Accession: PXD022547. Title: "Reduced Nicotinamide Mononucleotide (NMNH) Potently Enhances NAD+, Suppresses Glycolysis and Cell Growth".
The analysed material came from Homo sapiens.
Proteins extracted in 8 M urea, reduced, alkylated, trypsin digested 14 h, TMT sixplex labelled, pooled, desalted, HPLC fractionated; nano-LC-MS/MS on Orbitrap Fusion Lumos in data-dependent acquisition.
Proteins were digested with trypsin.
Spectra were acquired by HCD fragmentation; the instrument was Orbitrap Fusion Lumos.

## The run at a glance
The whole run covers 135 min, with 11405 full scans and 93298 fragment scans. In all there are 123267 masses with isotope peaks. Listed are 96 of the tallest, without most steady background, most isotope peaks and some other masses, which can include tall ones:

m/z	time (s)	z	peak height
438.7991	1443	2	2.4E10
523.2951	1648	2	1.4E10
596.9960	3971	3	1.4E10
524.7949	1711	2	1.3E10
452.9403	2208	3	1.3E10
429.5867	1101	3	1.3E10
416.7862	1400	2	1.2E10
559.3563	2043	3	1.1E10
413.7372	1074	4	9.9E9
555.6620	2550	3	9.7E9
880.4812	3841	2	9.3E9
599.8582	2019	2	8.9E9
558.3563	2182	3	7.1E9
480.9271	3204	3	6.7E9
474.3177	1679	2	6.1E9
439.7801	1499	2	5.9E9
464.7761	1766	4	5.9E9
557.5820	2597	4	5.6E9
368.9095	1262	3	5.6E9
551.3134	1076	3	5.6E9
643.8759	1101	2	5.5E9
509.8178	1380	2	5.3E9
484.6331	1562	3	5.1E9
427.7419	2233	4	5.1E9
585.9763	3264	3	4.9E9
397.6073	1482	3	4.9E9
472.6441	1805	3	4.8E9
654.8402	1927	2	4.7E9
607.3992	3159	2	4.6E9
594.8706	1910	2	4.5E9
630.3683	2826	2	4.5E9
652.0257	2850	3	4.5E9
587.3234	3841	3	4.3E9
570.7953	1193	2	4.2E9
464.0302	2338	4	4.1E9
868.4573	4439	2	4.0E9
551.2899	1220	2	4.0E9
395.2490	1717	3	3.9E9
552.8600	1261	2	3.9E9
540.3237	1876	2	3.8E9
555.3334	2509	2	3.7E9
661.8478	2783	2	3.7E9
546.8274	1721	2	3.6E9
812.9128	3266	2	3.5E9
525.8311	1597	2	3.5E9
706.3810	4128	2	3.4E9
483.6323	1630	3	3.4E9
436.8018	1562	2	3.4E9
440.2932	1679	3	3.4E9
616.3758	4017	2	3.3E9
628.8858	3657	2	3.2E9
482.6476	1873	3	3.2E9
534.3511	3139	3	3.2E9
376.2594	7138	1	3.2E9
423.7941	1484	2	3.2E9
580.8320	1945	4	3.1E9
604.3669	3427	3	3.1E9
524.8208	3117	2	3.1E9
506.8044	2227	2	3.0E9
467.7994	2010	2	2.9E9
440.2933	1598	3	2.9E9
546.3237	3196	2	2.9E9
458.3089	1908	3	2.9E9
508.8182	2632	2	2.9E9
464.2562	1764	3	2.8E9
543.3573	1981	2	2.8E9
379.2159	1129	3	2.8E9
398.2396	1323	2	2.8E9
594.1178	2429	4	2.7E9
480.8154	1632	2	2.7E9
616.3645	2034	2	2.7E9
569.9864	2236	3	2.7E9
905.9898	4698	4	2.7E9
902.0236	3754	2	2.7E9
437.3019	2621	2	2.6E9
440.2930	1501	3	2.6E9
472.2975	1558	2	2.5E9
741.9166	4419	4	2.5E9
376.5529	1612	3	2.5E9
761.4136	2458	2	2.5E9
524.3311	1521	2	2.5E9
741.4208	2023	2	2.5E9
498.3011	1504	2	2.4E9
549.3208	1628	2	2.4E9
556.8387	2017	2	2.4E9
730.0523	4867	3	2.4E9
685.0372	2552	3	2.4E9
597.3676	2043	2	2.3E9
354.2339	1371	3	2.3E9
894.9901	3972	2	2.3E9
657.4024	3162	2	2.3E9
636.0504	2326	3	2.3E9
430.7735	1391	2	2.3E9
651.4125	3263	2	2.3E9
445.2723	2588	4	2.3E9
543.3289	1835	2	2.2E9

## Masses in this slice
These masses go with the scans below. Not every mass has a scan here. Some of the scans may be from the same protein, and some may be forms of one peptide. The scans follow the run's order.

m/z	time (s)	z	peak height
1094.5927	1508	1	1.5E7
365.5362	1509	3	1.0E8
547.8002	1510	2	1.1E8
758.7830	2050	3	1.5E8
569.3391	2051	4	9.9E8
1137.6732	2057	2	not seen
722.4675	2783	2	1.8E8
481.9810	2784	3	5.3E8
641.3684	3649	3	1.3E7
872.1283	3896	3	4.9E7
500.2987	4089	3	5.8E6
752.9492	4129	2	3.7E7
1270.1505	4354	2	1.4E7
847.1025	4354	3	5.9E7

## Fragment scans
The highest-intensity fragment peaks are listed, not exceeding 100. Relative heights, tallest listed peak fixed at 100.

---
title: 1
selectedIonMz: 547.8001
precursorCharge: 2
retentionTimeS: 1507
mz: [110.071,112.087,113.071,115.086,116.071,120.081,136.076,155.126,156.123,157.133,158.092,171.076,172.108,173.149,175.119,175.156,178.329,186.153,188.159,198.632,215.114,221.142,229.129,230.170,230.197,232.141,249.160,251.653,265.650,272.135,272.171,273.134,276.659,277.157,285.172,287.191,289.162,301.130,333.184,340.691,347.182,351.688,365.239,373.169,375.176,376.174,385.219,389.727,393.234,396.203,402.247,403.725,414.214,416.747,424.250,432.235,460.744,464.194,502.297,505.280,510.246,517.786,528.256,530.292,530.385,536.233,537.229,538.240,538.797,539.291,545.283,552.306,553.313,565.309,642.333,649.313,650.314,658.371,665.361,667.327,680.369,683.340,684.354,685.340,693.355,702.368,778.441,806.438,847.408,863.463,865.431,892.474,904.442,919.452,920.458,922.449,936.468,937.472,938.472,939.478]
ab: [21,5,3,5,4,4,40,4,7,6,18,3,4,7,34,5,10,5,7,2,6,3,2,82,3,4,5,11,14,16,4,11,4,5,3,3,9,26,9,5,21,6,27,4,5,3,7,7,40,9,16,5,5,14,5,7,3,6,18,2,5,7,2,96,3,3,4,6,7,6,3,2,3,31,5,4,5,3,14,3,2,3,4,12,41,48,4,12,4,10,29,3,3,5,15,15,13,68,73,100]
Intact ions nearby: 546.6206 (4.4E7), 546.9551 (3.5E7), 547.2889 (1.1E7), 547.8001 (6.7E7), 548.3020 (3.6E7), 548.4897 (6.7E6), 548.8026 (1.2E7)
Ions assigned:
  530.292 b2
  230.170 cleaved tag
  702.368 y6
  693.355 b3
  393.234 b1
  136.076 Y immonium
  175.119 y1
  565.309 y5
  365.239 a1
  301.130 internal-HY
  110.071 H immonium
  158.092 y1-17
  502.297 a2
  402.247 y4
  272.135 y3-17
  665.361 a3
  806.438 b4
  685.340 y6-17
  273.134 internal-HY-28
  863.463 b5
  289.162 y3
  432.235 b5^2
  538.797 precursor-18^2
  385.219 y4-17
  539.291 precursor-17^2
  351.688 y6^2
  215.114 y2-17
  277.157 internal-YL
  112.087 R-17 immonium
  249.160 internal-YL-28
  403.725 b4^2
  414.214 internal-HYL
  778.441 a4
  232.141 y2
  460.744 b6^2
Hits: {"[+229.1629]-YHYLGGR": "high, 99%"}

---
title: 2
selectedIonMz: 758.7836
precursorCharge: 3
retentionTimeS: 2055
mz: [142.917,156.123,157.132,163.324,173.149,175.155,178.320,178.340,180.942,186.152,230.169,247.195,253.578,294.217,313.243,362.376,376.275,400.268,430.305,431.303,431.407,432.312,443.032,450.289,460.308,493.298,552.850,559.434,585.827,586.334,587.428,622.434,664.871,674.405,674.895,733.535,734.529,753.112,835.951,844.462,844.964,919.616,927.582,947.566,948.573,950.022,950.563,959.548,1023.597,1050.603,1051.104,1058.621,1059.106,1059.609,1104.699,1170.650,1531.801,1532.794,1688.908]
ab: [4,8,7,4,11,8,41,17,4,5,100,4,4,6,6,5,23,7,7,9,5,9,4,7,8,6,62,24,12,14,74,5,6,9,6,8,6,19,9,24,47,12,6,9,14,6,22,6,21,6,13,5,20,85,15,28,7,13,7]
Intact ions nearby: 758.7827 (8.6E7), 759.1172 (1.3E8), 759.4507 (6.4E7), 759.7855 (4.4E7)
Ions assigned:
  230.169 cleaved tag
  587.428 b1
  552.850 y5^2
  844.964 y11^2 isotope
  1170.650 b7
  844.462 y11^2
  559.434 a1
  376.275 y1
  753.112 precursor-17^3
  1104.699 y5
  586.334 b7^2 isotope
  585.827 b7^2
  919.616 y3
  835.951 y11-17^2
  674.405 y8^2
  460.308 y3^2
  733.535 y2
  950.022 b11^2
  294.217 b1^2
  927.582 b4
Hits: {"[+229.1629]-K[+229.1629]PNEGADGQWK[+229.1629]K[+229.1629]": "high, 99%"}

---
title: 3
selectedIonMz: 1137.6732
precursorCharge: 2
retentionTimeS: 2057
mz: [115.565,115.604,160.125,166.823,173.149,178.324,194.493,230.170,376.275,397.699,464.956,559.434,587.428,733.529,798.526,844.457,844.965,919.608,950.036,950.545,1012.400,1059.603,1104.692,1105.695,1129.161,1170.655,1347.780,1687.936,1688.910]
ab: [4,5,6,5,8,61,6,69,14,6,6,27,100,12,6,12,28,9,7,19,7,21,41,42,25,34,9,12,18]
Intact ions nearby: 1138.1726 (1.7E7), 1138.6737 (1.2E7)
The same neutral mass as scan 2, at another charge and at about the same time. Recurring here: that scan's b1, b7, b11^2, y1, y2, y3, y5 and y11^2.
Ions assigned:
  587.428 b1
  230.170 cleaved tag
  1105.695 y5 isotope
  1104.692 y5
  1170.655 b7
  559.434 a1
  1129.161 precursor-17^2
  376.275 y1
  1687.936 y11
  844.457 y11^2
  733.529 y2
  1347.780 y8
  919.608 y3
  950.036 b11^2
  798.526 b3
Hits: {"[+229.1629]-K[+229.1629]PNEGADGQWK[+229.1629]K[+229.1629]": "high, 99%"}

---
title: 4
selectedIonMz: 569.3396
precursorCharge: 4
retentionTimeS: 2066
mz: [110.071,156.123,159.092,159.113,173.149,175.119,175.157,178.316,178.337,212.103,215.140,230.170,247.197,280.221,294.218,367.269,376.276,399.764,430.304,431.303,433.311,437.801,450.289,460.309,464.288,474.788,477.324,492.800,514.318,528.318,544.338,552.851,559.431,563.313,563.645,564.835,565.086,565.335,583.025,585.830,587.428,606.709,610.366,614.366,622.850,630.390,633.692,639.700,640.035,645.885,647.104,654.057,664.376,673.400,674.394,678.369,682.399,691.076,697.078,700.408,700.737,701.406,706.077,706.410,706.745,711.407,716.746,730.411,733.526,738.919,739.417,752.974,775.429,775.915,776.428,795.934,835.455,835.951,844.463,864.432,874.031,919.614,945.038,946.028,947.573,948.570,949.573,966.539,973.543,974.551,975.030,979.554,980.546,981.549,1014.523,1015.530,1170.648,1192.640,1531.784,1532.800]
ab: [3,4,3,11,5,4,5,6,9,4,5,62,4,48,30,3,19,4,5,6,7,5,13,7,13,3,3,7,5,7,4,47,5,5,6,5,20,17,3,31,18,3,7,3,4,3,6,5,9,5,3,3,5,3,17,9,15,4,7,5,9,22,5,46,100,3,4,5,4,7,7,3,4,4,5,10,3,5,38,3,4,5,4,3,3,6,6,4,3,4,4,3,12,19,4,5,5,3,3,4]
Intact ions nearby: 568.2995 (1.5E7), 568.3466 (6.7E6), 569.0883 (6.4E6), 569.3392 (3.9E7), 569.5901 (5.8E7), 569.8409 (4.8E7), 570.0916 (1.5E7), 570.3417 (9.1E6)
The same neutral mass as scan 2, in a different charge state and at about the same time. Recurring here: that scan's b7^2, y1, y2, y3, y3^2, y5^2, y8^2 and y11^2.
Ions assigned:
  230.170 cleaved tag
  552.851 y5^2
  844.463 y11^2
  585.830 b7^2
  294.218 b1^2
  565.086 precursor-17^4
  376.276 y1
  587.428 b1
  674.394 y8^2
  565.335 precursor-17^4 isotope
  464.288 b4^2
  795.934 y10^2
  678.369 b9^2
  492.800 b5^2
  610.366 y6^2
  739.417 y9^2 isotope
  738.919 y9^2
  528.318 b6^2
  460.309 y3^2
  633.692 b11^3
  563.645 y11^3 isotope
  1170.648 b7
  559.431 a1
  564.835 precursor-18^4
  730.411 y9-17^2
  645.885 y7^2
  835.951 y11-17^2
  919.614 y3
  563.313 y11^3
  399.764 b3^2
  733.526 y2
  544.338 y5-17^2
  835.455 y11-18^2
  367.269 y2^2
  159.092 W immonium
Hits: {"[+229.1629]-K[+229.1629]PNEGADGQWK[+229.1629]K[+229.1629]": "high, 99%"}

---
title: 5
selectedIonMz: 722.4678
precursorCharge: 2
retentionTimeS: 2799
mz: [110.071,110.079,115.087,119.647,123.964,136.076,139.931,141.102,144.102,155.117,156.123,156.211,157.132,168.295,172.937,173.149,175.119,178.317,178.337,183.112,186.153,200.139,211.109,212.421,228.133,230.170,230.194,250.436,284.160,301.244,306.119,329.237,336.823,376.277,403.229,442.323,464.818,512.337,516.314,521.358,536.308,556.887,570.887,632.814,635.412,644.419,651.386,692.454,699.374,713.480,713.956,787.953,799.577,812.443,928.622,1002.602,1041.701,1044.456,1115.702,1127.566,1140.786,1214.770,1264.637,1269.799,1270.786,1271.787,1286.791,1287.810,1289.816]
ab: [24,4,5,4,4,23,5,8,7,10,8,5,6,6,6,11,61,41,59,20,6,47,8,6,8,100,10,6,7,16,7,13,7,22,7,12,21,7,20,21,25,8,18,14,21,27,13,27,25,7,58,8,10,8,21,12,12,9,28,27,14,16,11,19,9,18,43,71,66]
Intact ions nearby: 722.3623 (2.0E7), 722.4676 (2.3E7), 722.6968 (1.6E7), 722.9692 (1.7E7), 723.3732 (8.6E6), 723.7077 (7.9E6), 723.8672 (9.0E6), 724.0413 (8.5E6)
Ions assigned:
  230.170 cleaved tag
  175.119 y1
  713.956 precursor-17^2
  1115.702 y7
  464.818 b4^2
  521.358 b5^2
  928.622 b4
  635.412 b7^2
  516.314 y4
  1269.799 b7
  570.887 b6^2
  301.244 a1
  1140.786 b6
  329.237 b1
  1002.602 y6
  1041.701 b5
  442.323 b2
  799.577 b3
  403.229 y3
Hits: {"[+229.1629]-VLK[+229.1629]EIVER": "fairly high, 95%"}

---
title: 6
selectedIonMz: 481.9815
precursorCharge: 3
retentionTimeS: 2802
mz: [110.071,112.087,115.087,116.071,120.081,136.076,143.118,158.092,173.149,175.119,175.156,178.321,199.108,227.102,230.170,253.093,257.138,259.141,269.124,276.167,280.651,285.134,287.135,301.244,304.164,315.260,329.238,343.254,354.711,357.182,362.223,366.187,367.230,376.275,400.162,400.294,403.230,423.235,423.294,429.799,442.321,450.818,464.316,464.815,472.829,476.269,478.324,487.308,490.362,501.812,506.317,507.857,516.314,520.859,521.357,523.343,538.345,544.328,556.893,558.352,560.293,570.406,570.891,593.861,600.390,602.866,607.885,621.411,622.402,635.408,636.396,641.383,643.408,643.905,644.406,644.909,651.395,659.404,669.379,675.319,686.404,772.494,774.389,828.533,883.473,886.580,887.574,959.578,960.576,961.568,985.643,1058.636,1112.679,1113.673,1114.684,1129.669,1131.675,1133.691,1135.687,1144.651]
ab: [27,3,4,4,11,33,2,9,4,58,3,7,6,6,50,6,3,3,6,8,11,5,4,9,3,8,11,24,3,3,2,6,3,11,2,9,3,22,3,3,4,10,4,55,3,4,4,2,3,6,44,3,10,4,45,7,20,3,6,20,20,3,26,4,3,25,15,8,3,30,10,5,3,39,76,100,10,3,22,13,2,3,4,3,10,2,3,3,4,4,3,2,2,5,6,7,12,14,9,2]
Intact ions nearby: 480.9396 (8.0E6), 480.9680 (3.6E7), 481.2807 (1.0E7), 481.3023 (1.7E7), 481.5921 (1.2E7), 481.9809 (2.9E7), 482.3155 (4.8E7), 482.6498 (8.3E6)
Same neutral mass as scan 5, at another charge and at about the same time. Recurring here: scan 5's b2, b4^2, b5^2, b6^2, b7^2, y1, y3 and y4.
Ions assigned:
  175.119 y1
  464.815 b4^2
  230.170 cleaved tag
  521.357 b5^2
  635.408 b7^2
  570.891 b6^2
  558.352 y7^2
  329.238 b1
  516.314 y4
  301.244 a1
  400.294 b3^2
  158.092 y1-17
  501.812 y6^2
  442.321 b2
  287.135 y2-17
  403.230 y3
  600.390 internal-LK[+229.1629]E
  112.087 R-17 immonium
  304.164 y2
Hits: {"[+229.1629]-VLK[+229.1629]EIVER": "high, 99%"}
Probably mixed in: [+229.1629]-IYYVDHFTR/3 at m/z 481.59, with y2 276.167, y3 423.235, b2 506.317, y4 560.293, b3 669.379, y5 675.319, y6 774.389, b5 883.473

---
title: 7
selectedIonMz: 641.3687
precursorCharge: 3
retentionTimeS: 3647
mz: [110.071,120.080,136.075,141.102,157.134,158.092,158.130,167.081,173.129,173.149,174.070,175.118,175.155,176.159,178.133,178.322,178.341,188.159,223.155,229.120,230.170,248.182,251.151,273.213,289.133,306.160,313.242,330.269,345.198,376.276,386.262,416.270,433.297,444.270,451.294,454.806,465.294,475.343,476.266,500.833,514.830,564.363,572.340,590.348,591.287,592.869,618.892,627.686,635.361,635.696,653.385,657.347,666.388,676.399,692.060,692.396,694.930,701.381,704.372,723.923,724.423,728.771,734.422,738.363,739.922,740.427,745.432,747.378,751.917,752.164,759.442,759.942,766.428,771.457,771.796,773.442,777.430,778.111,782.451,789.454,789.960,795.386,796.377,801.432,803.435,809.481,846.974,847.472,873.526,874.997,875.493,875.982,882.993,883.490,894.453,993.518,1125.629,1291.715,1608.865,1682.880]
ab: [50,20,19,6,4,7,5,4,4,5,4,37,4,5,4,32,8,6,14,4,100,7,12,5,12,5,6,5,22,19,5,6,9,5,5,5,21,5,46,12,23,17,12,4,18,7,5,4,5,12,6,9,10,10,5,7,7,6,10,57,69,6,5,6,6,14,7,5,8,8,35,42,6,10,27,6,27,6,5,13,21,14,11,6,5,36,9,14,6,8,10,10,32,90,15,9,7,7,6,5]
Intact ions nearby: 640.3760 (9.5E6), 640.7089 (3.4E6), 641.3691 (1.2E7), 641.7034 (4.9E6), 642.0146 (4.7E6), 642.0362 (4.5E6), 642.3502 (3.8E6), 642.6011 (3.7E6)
Ions assigned:
  230.170 cleaved tag
  724.423 b9^2 isotope
  723.923 b9^2
  476.266 y4
  759.942 b10^2 isotope
  175.118 y1
  759.442 b10^2
  514.830 b5^2
  345.198 b1
  465.294 b4^2
  789.960 y12^2 isotope
  120.080 F immonium
  591.287 y5
  564.363 b6^2
  894.453 y8
  795.386 y7
  789.454 y12^2
  289.133 y2-17
  635.696 precursor-17^3
  993.518 y9
  592.869 b7^2
  158.092 y1-17
  416.270 a2
  739.922 y11^2
  738.363 y6
  635.361 precursor-18^3
  306.160 y2
  444.270 b2
Hits: {"[+229.1629]-DVQK[+229.1629]VVGFDAVMR": "high, 99%"}

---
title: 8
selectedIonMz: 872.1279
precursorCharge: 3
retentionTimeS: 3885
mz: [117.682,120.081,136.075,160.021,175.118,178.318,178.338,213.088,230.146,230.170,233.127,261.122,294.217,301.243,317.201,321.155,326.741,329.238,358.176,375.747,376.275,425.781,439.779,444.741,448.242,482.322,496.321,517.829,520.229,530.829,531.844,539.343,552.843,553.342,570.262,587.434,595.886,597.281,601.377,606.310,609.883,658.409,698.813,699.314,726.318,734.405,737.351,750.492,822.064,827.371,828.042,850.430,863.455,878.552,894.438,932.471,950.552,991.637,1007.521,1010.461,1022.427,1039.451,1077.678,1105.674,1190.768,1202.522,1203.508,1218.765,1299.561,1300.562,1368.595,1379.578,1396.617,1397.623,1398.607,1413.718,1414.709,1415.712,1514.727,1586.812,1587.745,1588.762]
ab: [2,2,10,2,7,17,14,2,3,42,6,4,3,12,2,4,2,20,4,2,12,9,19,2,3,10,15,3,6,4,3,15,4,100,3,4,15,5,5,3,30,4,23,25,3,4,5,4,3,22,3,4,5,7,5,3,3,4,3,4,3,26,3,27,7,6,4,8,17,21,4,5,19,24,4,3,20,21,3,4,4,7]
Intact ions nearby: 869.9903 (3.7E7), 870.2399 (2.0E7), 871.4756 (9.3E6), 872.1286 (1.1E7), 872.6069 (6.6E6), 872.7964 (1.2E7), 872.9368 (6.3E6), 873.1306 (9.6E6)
Ions assigned:
  553.342 b5^2
  230.170 cleaved tag
  609.883 b6^2
  1105.674 b5
  1039.451 y8
  699.314 y11^2 isotope
  1397.623 y11 isotope
  698.813 y11^2
  827.371 y6
  1300.562 y10 isotope
  1396.617 y11
  439.779 b3^2
  1299.561 y10
  496.321 b4^2
  136.075 Y immonium
  1218.765 b6
  175.118 y1
  878.552 b3
  1190.768 a6
  520.229 y8^2
  233.127 internal-PY-28
  1202.522 y9
  597.281 y4
  601.377 b6-17^2
  358.176 internal-PPY
  750.492 b2
  587.434 b1
  321.155 y2-17
  658.409 b7^2
  261.122 internal-PY
  991.637 b4
  1022.427 y8-17
  1077.678 a5
  726.318 y5
  294.217 b1^2
  375.747 b2^2
  213.088 internal-PD
Hits: {"[+229.1629]-K[+229.1629]YQLNLPPYPDTEC[+57.0215]VYR": "high, 99%"}

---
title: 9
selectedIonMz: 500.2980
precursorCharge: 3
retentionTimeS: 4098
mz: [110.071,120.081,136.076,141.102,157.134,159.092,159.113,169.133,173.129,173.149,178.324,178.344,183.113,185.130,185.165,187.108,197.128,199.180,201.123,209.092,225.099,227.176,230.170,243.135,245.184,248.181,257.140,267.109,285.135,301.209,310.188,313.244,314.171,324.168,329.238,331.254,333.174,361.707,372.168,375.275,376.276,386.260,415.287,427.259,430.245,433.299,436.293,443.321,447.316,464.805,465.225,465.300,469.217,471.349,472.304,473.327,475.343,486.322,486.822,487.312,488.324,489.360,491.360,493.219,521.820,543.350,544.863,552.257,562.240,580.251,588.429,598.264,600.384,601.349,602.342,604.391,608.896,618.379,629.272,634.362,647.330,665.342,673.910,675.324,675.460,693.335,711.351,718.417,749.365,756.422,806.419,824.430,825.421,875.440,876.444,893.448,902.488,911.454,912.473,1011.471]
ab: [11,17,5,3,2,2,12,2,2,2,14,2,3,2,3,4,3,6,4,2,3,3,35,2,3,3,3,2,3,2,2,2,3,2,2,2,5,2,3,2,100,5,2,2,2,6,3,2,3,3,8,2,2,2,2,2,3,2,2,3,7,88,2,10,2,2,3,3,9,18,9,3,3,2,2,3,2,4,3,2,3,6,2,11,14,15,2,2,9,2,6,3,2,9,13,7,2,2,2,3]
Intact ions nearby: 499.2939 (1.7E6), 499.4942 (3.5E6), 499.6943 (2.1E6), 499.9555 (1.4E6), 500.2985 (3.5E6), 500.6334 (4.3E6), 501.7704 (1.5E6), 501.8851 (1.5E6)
Ions assigned:
  376.276 y1
  489.360 y2
  230.170 cleaved tag
  580.251 b5-18
  120.081 F immonium
  693.335 b6-18
  675.460 y4
  159.113 internal-SV-28
  110.071 H immonium
  493.219 b4-18
  588.429 y3
  893.448 b8-18
  806.419 b7-18
  199.180 internal-IL-28
  386.260 y5-17^2
  187.108 internal-SV
  201.123 internal-SI
  372.168 internal-FHS
  183.113 internal-SI-18
  245.184 y2^2
  598.264 b5
  227.176 internal-IL
  257.140 internal-FH-28
  225.099 internal-HS
  285.135 internal-FH
  824.430 b7
  711.351 b6
  173.129 internal-SI-28
  471.349 y2-18
  911.454 b8
  469.217 internal-PFHS
  486.322 y7-17^2
  209.092 b2-18
Hits: {"EPFHSILSVLK[+229.1629]": "high, 99%"}

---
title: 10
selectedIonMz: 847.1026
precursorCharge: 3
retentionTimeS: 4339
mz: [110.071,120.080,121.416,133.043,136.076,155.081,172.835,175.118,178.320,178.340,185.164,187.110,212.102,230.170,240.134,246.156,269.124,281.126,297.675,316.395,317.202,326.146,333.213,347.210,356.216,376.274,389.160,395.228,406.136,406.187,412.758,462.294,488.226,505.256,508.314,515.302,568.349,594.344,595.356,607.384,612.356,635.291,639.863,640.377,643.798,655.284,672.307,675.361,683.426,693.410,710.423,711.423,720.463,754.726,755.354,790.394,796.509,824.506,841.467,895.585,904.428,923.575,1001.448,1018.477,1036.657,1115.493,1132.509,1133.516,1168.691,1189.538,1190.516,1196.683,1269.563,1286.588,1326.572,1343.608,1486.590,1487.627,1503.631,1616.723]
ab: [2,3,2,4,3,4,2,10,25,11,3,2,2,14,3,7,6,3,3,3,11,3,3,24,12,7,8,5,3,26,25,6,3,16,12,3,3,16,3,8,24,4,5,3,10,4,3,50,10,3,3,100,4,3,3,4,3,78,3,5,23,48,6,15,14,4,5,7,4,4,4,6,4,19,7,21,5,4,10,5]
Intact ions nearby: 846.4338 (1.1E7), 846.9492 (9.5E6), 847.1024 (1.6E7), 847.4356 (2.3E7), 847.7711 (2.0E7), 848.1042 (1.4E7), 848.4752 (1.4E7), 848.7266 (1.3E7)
Ions assigned:
  711.423 b5
  824.506 b6
  675.361 y6
  923.575 b7
  406.187 y3
  612.356 b4
  904.428 y9
  1343.608 y14
  1286.588 y13
  594.344 b4-18
  505.256 y4
  1018.477 y10
  230.170 cleaved tag
  1036.657 b8
  508.314 internal-PPTVL
  317.202 b1
  1503.631 y15
  643.798 y13^2
  175.118 y1
  683.426 a5
  607.384 internal-PPTVLV
  389.160 y3-17
  1326.572 y14-17
  246.156 y2
  1133.516 y11 isotope
  1196.683 b9
  1001.448 y10-17
  269.124 internal-PGN
  395.228 internal-PPTV
  1132.509 y11
  1616.723 y16
  895.585 a7
  155.081 internal-GP
  1269.563 y13-17
  133.043 C(cam) immonium
  1189.538 y12
  1115.493 y11-17
  1168.691 a9
  796.509 a6
  672.307 y14^2
  693.410 b5-18
  326.146 internal-GPGN
  488.226 y4-17
  212.102 internal-GPG
Hits: {"[+229.1629]-SPPTVLVIC[+57.0215]GPGNNGGDGLVC[+57.0215]AR": "high, 99%"}

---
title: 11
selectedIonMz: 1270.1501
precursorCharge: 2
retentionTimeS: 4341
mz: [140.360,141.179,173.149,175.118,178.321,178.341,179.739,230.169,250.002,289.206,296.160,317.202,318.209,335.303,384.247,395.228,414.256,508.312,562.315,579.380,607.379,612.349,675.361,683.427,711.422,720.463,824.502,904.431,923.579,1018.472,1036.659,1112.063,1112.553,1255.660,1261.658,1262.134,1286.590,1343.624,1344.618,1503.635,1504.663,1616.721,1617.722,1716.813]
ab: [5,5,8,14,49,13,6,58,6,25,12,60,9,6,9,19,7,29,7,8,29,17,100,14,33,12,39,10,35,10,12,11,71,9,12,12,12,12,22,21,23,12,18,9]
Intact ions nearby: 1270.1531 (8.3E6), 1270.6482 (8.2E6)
The same neutral mass as scan 10, at another charge and at about the same time. The peaks in common include that scan's y1, y6, y9, y10, y13, y14, y15 and y16.
Ions assigned:
  675.361 y6
  317.202 b1
  230.169 cleaved tag
  824.502 b6
  923.579 b7
  711.422 b5
  607.379 internal-PPTVLV
  508.312 internal-PPTVL
  289.206 a1
  1503.635 y15
  395.228 internal-PPTV
  1617.722 y16 isotope
  612.349 b4
  683.427 a5
  175.118 y1
  1343.624 y14
  1286.590 y13
  1616.721 y16
  1036.659 b8
  296.160 internal-PPT
  1112.063 y22^2
  1018.472 y10
  904.431 y9
  414.256 b2
Hits: {"[+229.1629]-SPPTVLVIC[+57.0215]GPGNNGGDGLVC[+57.0215]AR": "high, 99%"}

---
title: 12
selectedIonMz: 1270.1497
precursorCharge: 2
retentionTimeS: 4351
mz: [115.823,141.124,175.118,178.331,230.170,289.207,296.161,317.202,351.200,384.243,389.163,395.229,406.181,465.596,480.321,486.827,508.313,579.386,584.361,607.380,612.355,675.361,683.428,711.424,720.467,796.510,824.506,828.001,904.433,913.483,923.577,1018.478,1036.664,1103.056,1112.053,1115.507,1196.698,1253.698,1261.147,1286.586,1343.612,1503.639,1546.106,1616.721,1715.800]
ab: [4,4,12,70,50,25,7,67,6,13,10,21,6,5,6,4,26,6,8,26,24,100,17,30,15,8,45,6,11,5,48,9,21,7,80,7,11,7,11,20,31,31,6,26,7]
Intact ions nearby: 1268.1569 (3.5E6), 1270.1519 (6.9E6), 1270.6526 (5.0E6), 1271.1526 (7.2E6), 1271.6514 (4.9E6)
The same precursor as scan 11 and at about the same time. Shared peaks include that scan's y6, y9, y10, y13, y14, y15, y16 and y22^2.
Ions assigned:
  675.361 y6
  1112.053 y22^2
  317.202 b1
  230.170 cleaved tag
  923.577 b7
  824.506 b6
  1503.639 y15
  1343.612 y14
  711.424 b5
  1616.721 y16
  607.380 internal-PPTVLV
  508.313 internal-PPTVL
  289.207 a1
  612.355 b4
  395.229 internal-PPTV
  1036.664 b8
  1286.586 y13
  683.428 a5
  175.118 y1
  904.433 y9
  1261.147 precursor-18^2
  1196.698 b9
  389.163 y3-17
  1018.478 y10
  796.510 a6
  584.361 a4
  1115.507 y11-17
  296.161 internal-PPT
  1103.056 y22-18^2
  1715.800 y17
  1253.698 b10
  406.181 y3
Hits: {"[+229.1629]-SPPTVLVIC[+57.0215]GPGNNGGDGLVC[+57.0215]AR": "high, 99%"}

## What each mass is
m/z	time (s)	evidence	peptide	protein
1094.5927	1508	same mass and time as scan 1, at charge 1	[+229.1629]-YHYLGGR	NAXE
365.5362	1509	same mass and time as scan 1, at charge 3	[+229.1629]-YHYLGGR	NAXE
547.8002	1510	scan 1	[+229.1629]-YHYLGGR	NAXE
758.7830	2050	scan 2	[+229.1629]-K[+229.1629]PNEGADGQWK[+229.1629]K[+229.1629]	SERBP1
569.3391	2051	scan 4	[+229.1629]-K[+229.1629]PNEGADGQWK[+229.1629]K[+229.1629]	SERBP1
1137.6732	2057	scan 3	[+229.1629]-K[+229.1629]PNEGADGQWK[+229.1629]K[+229.1629]	SERBP1
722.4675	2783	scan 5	[+229.1629]-VLK[+229.1629]EIVER	CAPRIN1
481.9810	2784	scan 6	[+229.1629]-VLK[+229.1629]EIVER	CAPRIN1
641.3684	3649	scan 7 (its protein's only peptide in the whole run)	[+229.1629]-DVQK[+229.1629]VVGFDAVMR	SEC24C (rests on one peptide)
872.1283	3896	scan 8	[+229.1629]-K[+229.1629]YQLNLPPYPDTEC[+57.0215]VYR	NAXE
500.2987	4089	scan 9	EPFHSILSVLK[+229.1629]	NAXE
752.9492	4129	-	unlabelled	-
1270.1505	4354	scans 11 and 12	[+229.1629]-SPPTVLVIC[+57.0215]GPGNNGGDGLVC[+57.0215]AR	NAXE
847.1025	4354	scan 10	[+229.1629]-SPPTVLVIC[+57.0215]GPGNNGGDGLVC[+57.0215]AR	NAXE

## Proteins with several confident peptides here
- Scans 1, 8, 9, 10, 11 and 12: 4 peptides of NAD(P)H-hydrate epimerase (NAXE, Q8NCW5). These scans cover residues 107-129, 198-208, 255-261 and 270-286 of its 288 residues.